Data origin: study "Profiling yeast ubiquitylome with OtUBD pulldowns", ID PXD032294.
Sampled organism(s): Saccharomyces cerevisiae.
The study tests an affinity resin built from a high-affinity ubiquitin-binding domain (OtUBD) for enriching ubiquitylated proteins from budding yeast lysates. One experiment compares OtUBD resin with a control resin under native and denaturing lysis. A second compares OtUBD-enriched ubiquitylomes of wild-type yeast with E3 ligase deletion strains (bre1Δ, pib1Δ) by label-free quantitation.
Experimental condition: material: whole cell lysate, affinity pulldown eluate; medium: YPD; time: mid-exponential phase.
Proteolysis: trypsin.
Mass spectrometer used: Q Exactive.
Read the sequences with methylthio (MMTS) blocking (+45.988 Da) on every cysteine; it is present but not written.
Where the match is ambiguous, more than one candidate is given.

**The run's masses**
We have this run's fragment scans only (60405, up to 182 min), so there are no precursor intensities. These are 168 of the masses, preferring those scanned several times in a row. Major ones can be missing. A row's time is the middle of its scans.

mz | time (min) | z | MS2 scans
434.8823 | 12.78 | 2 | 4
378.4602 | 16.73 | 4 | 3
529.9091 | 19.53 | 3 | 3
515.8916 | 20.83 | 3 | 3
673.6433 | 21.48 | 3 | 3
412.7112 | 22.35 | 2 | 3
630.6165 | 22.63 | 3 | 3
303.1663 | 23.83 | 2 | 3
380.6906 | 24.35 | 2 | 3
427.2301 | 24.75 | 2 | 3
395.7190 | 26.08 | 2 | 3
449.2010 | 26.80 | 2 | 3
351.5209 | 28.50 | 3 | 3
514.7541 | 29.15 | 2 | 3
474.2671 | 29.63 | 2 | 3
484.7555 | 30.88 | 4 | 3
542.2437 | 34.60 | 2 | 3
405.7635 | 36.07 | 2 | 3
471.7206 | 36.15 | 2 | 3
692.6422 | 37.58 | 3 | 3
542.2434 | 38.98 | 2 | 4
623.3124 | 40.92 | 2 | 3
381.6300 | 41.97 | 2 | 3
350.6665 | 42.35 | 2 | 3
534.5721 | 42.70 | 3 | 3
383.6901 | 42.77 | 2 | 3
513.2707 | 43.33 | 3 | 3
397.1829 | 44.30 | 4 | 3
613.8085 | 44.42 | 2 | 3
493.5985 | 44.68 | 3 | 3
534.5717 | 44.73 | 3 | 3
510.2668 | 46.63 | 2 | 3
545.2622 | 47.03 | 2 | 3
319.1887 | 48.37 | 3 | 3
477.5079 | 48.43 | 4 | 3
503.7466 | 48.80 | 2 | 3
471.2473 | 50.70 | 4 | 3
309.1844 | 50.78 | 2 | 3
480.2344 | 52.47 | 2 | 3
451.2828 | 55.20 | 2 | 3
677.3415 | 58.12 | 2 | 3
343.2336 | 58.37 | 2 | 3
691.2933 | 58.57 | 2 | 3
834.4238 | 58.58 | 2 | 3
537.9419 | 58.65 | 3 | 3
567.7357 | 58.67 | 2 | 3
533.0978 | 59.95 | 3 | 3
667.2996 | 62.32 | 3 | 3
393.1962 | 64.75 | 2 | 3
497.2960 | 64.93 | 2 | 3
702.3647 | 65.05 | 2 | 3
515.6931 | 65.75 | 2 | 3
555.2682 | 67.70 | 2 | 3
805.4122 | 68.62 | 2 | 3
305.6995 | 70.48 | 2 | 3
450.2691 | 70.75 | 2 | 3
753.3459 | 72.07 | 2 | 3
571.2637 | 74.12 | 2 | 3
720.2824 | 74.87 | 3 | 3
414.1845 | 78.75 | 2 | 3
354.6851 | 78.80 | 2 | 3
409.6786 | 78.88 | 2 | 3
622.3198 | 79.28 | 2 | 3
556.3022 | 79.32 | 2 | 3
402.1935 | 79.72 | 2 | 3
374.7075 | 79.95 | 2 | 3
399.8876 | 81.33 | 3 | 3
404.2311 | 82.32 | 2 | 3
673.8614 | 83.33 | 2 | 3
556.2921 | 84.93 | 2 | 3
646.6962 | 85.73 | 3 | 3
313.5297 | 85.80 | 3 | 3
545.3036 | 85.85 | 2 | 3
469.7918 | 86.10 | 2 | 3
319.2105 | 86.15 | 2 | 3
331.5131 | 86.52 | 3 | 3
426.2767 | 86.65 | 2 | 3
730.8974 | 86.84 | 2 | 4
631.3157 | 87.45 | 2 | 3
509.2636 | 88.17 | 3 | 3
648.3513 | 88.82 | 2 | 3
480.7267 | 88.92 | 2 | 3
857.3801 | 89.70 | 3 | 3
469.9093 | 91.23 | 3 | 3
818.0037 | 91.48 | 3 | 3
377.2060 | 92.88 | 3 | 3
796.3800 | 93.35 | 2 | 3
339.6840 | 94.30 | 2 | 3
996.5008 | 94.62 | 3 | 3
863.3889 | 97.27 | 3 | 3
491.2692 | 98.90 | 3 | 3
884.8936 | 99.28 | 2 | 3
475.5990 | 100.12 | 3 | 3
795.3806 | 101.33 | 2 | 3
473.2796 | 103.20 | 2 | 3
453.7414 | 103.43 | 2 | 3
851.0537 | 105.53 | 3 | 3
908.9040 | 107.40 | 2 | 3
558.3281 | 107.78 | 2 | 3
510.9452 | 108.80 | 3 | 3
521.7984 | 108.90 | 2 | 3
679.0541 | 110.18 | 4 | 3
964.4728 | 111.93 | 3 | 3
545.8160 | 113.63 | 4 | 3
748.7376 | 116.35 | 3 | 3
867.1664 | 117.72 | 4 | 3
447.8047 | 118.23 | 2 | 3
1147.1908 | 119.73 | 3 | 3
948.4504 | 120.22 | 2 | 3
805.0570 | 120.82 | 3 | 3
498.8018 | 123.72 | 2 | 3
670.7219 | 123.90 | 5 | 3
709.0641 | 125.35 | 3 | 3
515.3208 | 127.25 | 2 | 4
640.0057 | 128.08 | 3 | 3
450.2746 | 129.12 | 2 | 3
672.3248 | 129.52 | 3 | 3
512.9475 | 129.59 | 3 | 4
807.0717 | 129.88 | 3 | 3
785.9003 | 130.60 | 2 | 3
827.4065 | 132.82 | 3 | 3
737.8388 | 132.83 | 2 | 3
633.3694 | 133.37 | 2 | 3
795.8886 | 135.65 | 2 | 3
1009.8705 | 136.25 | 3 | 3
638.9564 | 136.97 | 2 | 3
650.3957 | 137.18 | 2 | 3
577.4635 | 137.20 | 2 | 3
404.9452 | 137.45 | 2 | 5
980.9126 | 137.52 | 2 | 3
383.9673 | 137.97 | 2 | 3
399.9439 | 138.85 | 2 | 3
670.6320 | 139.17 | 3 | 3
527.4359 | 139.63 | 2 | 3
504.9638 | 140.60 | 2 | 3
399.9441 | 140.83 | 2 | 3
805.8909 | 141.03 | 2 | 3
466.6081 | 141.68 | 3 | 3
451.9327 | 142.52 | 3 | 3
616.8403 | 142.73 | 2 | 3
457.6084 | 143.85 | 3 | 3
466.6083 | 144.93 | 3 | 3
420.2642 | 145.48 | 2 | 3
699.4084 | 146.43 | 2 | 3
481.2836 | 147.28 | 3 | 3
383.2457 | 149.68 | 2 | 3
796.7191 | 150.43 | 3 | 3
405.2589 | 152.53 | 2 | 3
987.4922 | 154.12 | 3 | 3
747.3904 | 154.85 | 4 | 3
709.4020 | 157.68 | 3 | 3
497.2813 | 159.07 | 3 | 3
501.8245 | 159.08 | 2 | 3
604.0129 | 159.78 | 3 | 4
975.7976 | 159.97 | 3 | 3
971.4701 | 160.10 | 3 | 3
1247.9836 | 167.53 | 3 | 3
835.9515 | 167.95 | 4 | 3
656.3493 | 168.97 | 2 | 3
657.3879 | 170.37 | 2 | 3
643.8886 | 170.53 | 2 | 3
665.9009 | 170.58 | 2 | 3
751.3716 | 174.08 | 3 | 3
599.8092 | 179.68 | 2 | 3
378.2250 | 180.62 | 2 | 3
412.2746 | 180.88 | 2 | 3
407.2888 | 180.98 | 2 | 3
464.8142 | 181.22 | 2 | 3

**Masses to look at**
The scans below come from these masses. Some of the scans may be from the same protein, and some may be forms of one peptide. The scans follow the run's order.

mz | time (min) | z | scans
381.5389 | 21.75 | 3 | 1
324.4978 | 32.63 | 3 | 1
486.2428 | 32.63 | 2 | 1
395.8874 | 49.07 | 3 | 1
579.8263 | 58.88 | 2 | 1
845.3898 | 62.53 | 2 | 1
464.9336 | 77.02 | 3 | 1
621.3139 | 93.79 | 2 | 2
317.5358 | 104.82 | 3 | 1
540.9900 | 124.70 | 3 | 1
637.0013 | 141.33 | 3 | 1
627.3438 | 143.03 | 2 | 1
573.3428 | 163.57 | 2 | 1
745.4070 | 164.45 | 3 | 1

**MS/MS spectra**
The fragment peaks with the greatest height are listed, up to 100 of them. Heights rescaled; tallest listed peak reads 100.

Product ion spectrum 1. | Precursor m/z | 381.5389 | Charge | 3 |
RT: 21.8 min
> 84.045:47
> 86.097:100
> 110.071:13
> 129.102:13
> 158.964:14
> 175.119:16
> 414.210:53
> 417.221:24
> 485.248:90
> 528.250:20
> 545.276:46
Putative peptide: RQEAIQQNR
Posterior probability: 99%
Other contenders: none
From: Pre-mRNA-splicing factor 8 (PRP8, P33334)
Peak assignments:
m/z 175.119: y(1)+
m/z 417.221: y(3)+
m/z 545.276: y(4)+
m/z 414.210: b(3)+
m/z 485.248: b(4)+
m/z 528.250: y(4)-NH3+
m/z 84.045: imm. E-H2O
m/z 86.097: imm. L/I

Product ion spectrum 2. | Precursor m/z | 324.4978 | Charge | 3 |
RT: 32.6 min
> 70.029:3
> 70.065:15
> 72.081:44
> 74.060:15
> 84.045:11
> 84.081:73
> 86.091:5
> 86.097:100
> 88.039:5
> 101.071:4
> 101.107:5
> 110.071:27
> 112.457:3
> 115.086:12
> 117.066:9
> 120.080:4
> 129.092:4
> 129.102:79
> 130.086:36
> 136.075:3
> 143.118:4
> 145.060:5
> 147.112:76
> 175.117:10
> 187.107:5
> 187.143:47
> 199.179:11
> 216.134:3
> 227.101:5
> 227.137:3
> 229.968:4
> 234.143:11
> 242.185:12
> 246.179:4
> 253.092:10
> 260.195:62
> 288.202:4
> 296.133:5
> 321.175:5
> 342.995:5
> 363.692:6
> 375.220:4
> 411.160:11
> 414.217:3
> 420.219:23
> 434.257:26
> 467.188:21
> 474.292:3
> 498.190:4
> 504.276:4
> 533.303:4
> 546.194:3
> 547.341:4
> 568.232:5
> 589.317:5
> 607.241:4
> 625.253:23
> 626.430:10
Putative peptide: SGTHDVDLK
Posterior probability: 99%
Other contenders: none
From: Isocitrate dehydrogenase [NADP] cytoplasmic (IDP2, P41939)
Peak assignments:
m/z 147.112: y(1)+
m/z 74.060: y(1)++
m/z 260.195: y(2)+
m/z 375.220: y(3)+
m/z 474.292: y(4)+
m/z 589.317: y(5)+
m/z 363.692: y(6)++
m/z 414.217: y(7)++
m/z 145.060: b(2)+
m/z 498.190: b(5)+
m/z 129.102: y(1)-H2O+
m/z 130.086: y(1)-NH3+
m/z 242.185: y(2)-H2O+
m/z 117.066: a(2)+
m/z 253.092: int HD
m/z 296.133: int GTH
m/z 411.160: int GTHD
m/z 467.188: int HDVD
m/z 72.081: imm. V
m/z 84.081: imm. K-NH3
m/z 86.097: imm. L/I
m/z 88.039: imm. D
m/z 101.107: imm. K
m/z 110.071: imm. H

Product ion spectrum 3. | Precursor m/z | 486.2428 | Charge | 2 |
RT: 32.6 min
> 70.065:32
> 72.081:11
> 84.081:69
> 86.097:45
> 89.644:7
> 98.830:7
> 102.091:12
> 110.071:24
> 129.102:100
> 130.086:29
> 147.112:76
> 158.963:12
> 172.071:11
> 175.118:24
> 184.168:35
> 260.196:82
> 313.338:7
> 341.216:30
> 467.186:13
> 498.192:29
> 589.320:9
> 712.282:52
Same neutral mass as scan 2, in a different charge state and at about the same time. The peaks in common include scan 2's b(5)+, y(1)+, y(2)+ and y(5)+.
Putative peptide: SGTHDVDLK
Posterior probability: 99%
Other contenders: none
From: Isocitrate dehydrogenase [NADP] cytoplasmic (IDP2, P41939)
Peak assignments:
m/z 147.112: y(1)+
m/z 260.196: y(2)+
m/z 589.320: y(5)+
m/z 498.192: b(5)+
m/z 712.282: b(7)+
m/z 129.102: y(1)-H2O+
m/z 130.086: y(1)-NH3+
m/z 467.186: int HDVD
m/z 72.081: imm. V
m/z 84.081: imm. K-NH3
m/z 86.097: imm. L/I
m/z 110.071: imm. H

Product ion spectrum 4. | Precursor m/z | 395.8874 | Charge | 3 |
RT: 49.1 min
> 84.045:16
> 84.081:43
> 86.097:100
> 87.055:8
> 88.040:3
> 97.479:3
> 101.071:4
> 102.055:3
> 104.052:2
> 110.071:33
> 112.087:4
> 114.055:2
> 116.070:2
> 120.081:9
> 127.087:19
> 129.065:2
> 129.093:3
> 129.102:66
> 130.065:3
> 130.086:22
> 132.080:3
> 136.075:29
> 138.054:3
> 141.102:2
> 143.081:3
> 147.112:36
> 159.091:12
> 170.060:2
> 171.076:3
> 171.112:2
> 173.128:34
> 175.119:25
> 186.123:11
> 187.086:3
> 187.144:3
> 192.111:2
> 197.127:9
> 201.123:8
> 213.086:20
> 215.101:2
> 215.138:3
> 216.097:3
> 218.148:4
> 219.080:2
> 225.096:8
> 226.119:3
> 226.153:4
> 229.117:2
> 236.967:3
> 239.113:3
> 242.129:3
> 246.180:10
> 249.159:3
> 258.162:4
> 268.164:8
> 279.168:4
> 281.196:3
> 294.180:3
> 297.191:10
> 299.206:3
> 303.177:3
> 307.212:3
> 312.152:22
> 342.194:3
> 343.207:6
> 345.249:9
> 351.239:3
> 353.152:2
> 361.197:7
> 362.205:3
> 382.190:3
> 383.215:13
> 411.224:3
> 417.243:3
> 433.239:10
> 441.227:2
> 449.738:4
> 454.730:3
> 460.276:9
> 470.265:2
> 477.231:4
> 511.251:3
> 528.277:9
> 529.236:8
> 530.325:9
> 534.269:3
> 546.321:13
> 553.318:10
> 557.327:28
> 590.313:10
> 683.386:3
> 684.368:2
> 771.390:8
Putative peptide: GKLDNTPDVVK
Posterior probability: 99%
Other contenders: none
From: Isocitrate dehydrogenase [NADP] cytoplasmic (IDP2, P41939)
Peak assignments:
m/z 147.112: y(1)+
m/z 246.180: y(2)+
m/z 345.249: y(3)+
m/z 173.128: y(3)++
m/z 460.276: y(4)+
m/z 557.327: y(5)+
m/z 279.168: y(5)++
m/z 186.123: b(2)+
m/z 299.206: b(3)+
m/z 528.277: b(5)+
m/z 129.102: y(1)-H2O+
m/z 130.086: y(1)-NH3+
m/z 281.196: b(3)-H2O+
m/z 141.102: b(3)-H2O++
m/z 511.251: b(5)-NH3+
m/z 312.152: int PDV
m/z 411.224: int PDVV
m/z 84.081: imm. K-NH3
m/z 86.097: imm. L/I
m/z 87.055: imm. N
m/z 88.040: imm. D

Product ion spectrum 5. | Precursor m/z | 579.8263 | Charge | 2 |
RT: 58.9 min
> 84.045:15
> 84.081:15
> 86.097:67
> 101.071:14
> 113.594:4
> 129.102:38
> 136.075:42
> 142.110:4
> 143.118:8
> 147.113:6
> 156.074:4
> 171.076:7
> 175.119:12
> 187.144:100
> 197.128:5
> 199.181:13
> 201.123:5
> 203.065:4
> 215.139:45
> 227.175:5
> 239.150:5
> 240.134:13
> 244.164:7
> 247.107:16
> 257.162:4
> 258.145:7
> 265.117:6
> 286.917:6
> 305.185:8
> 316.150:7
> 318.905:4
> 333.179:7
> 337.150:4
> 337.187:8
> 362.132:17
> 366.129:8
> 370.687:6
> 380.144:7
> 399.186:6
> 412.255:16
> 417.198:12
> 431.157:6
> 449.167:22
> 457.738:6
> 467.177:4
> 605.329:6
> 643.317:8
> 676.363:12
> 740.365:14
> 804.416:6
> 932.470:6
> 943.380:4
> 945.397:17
Putative peptide: LIQQATSIER
Posterior probability: 75%
Other contenders: none
From: Serine/threonine-protein kinase TOR1 (TOR1, P35169), if the peptide is right
Peak assignments:
m/z 175.119: y(1)+
m/z 605.329: y(5)+
m/z 676.363: y(6)+
m/z 804.416: y(7)+
m/z 932.470: y(8)+
m/z 227.175: b(2)+
m/z 457.738: y(8)-H2O++
m/z 199.181: a(2)+
m/z 84.045: imm. E-H2O
m/z 86.097: imm. L/I
m/z 101.071: imm. Q

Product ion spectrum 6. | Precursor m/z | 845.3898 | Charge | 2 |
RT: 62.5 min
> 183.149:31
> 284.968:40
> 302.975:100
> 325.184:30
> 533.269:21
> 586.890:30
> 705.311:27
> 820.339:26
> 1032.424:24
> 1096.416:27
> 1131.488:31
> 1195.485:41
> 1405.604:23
Putative peptide: VANPIVEM(ox)DGDEQTR
Posterior probability: 90%
Other contenders: none
From: Isocitrate dehydrogenase [NADP] cytoplasmic (IDP2, P41939)
Peak assignments:
m/z 533.269: y(4)+
m/z 705.311: y(6)+
m/z 820.339: y(7)+
m/z 1096.416: y(9)+
m/z 1195.485: y(10)+
m/z 1405.604: y(12)+
m/z 1032.424: y(9)-CH4SO+
m/z 1131.488: y(10)-CH4SO+
m/z 325.184: int NPI

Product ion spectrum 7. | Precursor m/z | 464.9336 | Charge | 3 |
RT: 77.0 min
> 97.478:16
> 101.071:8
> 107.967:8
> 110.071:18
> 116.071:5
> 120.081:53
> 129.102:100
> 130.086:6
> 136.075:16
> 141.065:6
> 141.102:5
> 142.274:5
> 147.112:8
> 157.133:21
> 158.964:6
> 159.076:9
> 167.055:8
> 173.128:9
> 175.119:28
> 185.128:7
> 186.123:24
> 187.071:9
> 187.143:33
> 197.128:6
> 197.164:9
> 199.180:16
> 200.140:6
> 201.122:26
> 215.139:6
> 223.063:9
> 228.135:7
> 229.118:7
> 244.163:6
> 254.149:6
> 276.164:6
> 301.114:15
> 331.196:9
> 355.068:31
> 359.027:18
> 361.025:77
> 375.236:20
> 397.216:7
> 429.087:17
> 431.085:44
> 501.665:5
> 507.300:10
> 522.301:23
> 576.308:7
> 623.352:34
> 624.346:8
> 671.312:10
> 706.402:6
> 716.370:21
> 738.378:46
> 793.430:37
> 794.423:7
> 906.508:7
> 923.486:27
Putative peptide: KLDIGKDTFVTR
Posterior probability: 99%
Other contenders: none
From: Pre-mRNA-splicing factor 8 (PRP8, P33334)
Peak assignments:
m/z 175.119: y(1)+
m/z 276.164: y(2)+
m/z 375.236: y(3)+
m/z 522.301: y(4)+
m/z 623.352: y(5)+
m/z 738.378: y(6)+
m/z 923.486: y(8)+
m/z 576.308: y(10)++
m/z 624.346: y(11)-NH3++
m/z 120.081: imm. F

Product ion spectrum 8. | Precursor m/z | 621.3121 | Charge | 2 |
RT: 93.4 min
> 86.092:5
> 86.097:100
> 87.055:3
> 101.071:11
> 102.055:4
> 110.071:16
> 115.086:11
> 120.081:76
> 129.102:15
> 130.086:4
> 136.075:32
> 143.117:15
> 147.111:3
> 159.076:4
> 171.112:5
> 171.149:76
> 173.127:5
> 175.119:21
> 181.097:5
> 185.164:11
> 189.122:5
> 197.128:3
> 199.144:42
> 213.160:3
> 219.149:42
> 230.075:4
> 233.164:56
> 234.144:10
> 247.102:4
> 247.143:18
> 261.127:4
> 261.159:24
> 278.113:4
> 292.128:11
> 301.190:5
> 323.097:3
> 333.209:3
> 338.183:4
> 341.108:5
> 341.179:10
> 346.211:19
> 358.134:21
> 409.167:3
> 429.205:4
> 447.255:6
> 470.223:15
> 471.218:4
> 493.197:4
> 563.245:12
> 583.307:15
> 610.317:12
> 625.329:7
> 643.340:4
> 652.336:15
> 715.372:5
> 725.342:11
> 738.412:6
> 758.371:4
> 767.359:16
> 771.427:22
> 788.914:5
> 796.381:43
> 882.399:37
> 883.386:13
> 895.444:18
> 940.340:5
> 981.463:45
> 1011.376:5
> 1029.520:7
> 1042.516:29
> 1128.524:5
Putative peptide: LFVDDTNVYR
Posterior probability: 99%
Other contenders: none
From: Pre-mRNA-splicing factor 8 (PRP8, P33334)
Peak assignments:
m/z 175.119: y(1)+
m/z 338.183: y(2)+
m/z 652.336: y(5)+
m/z 767.359: y(6)+
m/z 882.399: y(7)+
m/z 981.463: y(8)+
m/z 1128.524: y(9)+
m/z 261.159: b(2)+
m/z 233.164: a(2)+
m/z 86.097: imm. L/I
m/z 87.055: imm. N
m/z 120.081: imm. F
m/z 136.075: imm. Y

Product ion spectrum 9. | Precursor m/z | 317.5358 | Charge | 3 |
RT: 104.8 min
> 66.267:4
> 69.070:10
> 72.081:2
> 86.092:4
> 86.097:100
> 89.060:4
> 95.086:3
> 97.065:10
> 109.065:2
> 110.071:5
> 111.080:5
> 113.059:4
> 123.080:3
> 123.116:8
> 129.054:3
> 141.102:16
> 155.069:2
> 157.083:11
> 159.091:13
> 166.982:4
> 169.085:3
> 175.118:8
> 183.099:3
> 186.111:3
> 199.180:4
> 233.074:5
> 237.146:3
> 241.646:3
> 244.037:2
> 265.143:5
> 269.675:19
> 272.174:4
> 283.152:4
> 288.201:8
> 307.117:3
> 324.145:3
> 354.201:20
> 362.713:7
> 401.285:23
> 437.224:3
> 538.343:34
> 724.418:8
Putative peptide: IIWHLIR
Posterior probability: 99%
Other contenders: none
From: Isocitrate dehydrogenase [NADP] cytoplasmic (IDP2, P41939)
Peak assignments:
m/z 175.118: y(1)+
m/z 288.201: y(2)+
m/z 401.285: y(3)+
m/z 538.343: y(4)+
m/z 269.675: y(4)++
m/z 724.418: y(5)+
m/z 362.713: y(5)++
m/z 354.201: y(5)-NH3++
m/z 199.180: a(2)+
m/z 324.145: int WH
m/z 437.224: int IWH
m/z 86.097: imm. L/I
m/z 110.071: imm. H
m/z 159.091: imm. W

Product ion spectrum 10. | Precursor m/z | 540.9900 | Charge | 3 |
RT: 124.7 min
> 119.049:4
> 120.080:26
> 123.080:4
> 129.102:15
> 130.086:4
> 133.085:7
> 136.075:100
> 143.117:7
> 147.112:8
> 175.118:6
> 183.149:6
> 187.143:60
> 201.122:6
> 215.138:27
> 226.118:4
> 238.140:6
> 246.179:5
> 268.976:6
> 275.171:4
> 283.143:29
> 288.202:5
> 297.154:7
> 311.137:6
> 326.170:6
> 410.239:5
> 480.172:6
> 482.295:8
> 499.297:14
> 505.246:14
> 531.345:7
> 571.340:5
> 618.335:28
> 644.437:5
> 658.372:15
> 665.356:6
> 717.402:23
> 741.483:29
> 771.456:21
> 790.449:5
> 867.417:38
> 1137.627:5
Putative peptide: AHPQALVYPLTVAIK
Posterior probability: 90%
Other contenders: none
From: Serine/threonine-protein kinase TOR1 (TOR1, P35169)
Peak assignments:
m/z 147.112: y(1)+
m/z 531.345: y(5)+
m/z 644.437: y(6)+
m/z 741.483: y(7)+
m/z 505.246: b(5)+
m/z 618.335: b(6)+
m/z 717.402: b(7)+
m/z 129.102: y(1)-H2O+
m/z 130.086: y(1)-NH3+
m/z 297.154: int PQA
m/z 410.239: int PQAL
m/z 482.295: int PLTVA
m/z 136.075: imm. Y

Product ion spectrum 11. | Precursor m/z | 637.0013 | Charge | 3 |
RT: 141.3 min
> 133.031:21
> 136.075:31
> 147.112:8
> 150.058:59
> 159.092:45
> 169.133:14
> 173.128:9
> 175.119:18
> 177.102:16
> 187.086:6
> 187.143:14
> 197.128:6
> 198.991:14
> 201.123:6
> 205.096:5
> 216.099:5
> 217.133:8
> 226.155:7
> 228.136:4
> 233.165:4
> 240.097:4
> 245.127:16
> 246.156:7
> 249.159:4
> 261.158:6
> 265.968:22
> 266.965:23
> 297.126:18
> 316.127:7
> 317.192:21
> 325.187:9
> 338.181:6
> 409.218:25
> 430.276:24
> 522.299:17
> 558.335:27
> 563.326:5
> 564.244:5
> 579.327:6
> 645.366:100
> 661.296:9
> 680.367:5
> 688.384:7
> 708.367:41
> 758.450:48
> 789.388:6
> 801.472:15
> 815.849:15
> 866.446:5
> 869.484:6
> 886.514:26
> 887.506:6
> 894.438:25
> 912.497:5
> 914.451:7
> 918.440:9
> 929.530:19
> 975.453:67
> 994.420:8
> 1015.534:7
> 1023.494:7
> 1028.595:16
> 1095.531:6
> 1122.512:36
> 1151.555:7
Putative peptide: SLHALGEWEQLSQLAAR
Posterior probability: 99%
Other contenders: none
From: Serine/threonine-protein kinase TOR1 (TOR1, P35169)
Peak assignments:
m/z 175.119: y(1)+
m/z 246.156: y(2)+
m/z 317.192: y(3)+
m/z 430.276: y(4)+
m/z 558.335: y(5)+
m/z 645.366: y(6)+
m/z 758.450: y(7)+
m/z 886.514: y(8)+
m/z 201.123: b(2)+
m/z 338.181: b(3)+
m/z 409.218: b(4)+
m/z 522.299: b(5)+
m/z 579.327: b(6)+
m/z 708.367: b(7)+
m/z 894.438: b(8)+
m/z 1023.494: b(9)+
m/z 1151.555: b(10)+
m/z 869.484: y(8)-NH3+
m/z 173.128: a(2)+
m/z 680.367: a(7)+
m/z 866.446: a(8)+
m/z 216.099: int SQ
m/z 316.127: int EW
m/z 159.092: imm. W

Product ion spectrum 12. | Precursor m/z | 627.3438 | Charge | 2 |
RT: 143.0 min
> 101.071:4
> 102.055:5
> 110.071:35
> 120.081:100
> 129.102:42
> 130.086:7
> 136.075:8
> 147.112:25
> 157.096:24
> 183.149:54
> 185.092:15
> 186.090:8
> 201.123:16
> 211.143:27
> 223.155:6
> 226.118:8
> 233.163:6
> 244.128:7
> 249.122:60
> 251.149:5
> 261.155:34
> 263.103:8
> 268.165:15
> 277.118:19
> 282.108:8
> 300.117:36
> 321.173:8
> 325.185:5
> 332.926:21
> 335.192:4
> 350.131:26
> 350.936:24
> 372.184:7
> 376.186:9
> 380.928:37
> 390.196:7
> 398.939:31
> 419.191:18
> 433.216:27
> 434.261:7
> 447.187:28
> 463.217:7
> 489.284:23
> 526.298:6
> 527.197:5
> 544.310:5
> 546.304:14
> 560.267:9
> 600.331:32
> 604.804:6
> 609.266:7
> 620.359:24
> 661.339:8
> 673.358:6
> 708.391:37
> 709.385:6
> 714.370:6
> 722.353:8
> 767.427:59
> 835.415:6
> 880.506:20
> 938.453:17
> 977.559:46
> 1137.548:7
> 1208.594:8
Putative peptide: FEPLFSVISSK
Posterior probability: 99%
Other contenders: none
From: Serine/threonine-protein kinase TOR1 (TOR1, P35169)
Peak assignments:
m/z 147.112: y(1)+
m/z 321.173: y(3)+
m/z 434.261: y(4)+
m/z 620.359: y(6)+
m/z 767.427: y(7)+
m/z 880.506: y(8)+
m/z 977.559: y(9)+
m/z 489.284: y(9)++
m/z 277.118: b(2)+
m/z 129.102: y(1)-H2O+
m/z 130.086: y(1)-NH3+
m/z 249.122: a(2)+
m/z 544.310: int PLFSV
m/z 102.055: imm. E
m/z 120.081: imm. F

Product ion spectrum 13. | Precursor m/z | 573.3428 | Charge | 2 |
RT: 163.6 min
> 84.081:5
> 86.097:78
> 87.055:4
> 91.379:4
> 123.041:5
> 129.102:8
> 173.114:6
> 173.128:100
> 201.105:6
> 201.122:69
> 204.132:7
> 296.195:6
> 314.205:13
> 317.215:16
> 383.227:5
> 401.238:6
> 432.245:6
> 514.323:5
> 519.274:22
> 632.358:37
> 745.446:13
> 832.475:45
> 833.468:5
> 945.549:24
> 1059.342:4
Putative peptide: SLLSLLSDLGK
Posterior probability: 99%
Other contenders: none
From: Serine/threonine-protein kinase TOR1 (TOR1, P35169) (or a close relative)
Peak assignments:
m/z 204.132: y(2)+
m/z 317.215: y(3)+
m/z 432.245: y(4)+
m/z 519.274: y(5)+
m/z 632.358: y(6)+
m/z 745.446: y(7)+
m/z 832.475: y(8)+
m/z 945.549: y(9)+
m/z 201.122: b(2)+
m/z 314.205: b(3)+
m/z 401.238: b(4)+
m/z 514.323: b(5)+
m/z 129.102: y(1)-H2O+
m/z 296.195: b(3)-H2O+
m/z 383.227: b(4)-H2O+
m/z 173.128: a(2)+
m/z 84.081: imm. K-NH3
m/z 86.097: imm. L/I

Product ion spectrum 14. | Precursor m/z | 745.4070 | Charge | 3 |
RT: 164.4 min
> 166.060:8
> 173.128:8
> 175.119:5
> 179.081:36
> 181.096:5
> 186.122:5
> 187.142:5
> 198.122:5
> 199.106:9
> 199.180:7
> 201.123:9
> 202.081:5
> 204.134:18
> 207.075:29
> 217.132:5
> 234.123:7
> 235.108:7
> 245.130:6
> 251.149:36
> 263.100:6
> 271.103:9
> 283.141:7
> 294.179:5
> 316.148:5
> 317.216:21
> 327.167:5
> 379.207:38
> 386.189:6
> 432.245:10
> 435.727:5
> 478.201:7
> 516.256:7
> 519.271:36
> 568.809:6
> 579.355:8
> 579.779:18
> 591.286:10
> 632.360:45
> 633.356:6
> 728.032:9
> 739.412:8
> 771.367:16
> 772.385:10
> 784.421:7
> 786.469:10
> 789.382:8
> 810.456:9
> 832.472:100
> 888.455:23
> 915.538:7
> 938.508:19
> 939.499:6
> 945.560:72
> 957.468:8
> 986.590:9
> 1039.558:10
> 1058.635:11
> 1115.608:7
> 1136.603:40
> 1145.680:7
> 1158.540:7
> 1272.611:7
Against scan 13, the neutral mass is about 1088.53 Da heavier. The peaks in common include scan 13's y(2)+, y(3)+, y(4)+, y(5)+, y(6)+, y(8)+ and y(9)+.
Putative peptide: IHQPDPTVSNSLLSLLSDLGK
Posterior probability: 99%
Other contenders: none
From: Serine/threonine-protein kinase TOR1 (TOR1, P35169)
Peak assignments:
m/z 204.134: y(2)+
m/z 317.216: y(3)+
m/z 432.245: y(4)+
m/z 519.271: y(5)+
m/z 632.360: y(6)+
m/z 832.472: y(8)+
m/z 945.560: y(9)+
m/z 1058.635: y(10)+
m/z 1145.680: y(11)+
m/z 251.149: b(2)+
m/z 379.207: b(3)+
m/z 591.286: b(5)+
m/z 789.382: b(7)+
m/z 888.455: b(8)+
m/z 186.122: y(2)-H2O+
m/z 771.367: b(7)-H2O+
m/z 386.189: b(7)-H2O++
m/z 435.727: b(8)-H2O++
m/z 957.468: b(9)-H2O+
m/z 1158.540: b(11)-H2O+
m/z 579.779: b(11)-H2O++
m/z 1272.611: b(12)-NH3+
m/z 739.412: precursor-H2O+++
m/z 173.128: int TV-CO
m/z 181.096: int PT-H2O
m/z 199.106: int PT
m/z 201.123: int TV
m/z 202.081: int SN
m/z 316.148: int LSD
m/z 478.201: int HQPD

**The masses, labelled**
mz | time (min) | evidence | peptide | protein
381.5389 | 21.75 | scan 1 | RQEAIQQNR | PRP8
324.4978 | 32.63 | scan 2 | SGTHDVDLK | IDP2
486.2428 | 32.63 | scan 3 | SGTHDVDLK | IDP2
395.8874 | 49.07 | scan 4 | GKLDNTPDVVK | IDP2
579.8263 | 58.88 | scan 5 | LIQQATSIER (uncertain) | TOR1, if the peptide is right
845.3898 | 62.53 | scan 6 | VANPIVEM(ox)DGDEQTR | IDP2
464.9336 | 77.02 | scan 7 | KLDIGKDTFVTR | PRP8
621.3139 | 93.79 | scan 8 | LFVDDTNVYR | PRP8
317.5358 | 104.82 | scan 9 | IIWHLIR | IDP2
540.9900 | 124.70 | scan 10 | AHPQALVYPLTVAIK | TOR1
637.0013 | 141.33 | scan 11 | SLHALGEWEQLSQLAAR | TOR1
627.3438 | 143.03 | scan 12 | FEPLFSVISSK | TOR1
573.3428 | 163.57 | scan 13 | SLLSLLSDLGK | TOR1 (or a close relative)
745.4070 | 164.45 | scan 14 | IHQPDPTVSNSLLSLLSDLGK | TOR1

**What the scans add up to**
- Scans 1, 7 and 8: 3 peptides of Pre-mRNA-splicing factor 8 (PRP8, P33334). These scans cover residues 98-109, 1465-1473 and 1850-1859 of its 2413 residues.
- Scans 2, 3, 4, 6 and 9: 4 peptides of Isocitrate dehydrogenase [NADP] cytoplasmic (IDP2, P41939). These scans cover residues 6-27, 160-168 and 344-354 of its 412 residues.
- Scans 10, 11, 12, 13 and 14: 5 peptides of Serine/threonine-protein kinase TOR1 (TOR1, P35169). These scans cover residues 1431-1447, 1883-1918 and 2093-2103 of its 2470 residues. 1 of the peptides could also come from a close relative. Scan 5 may belong here too.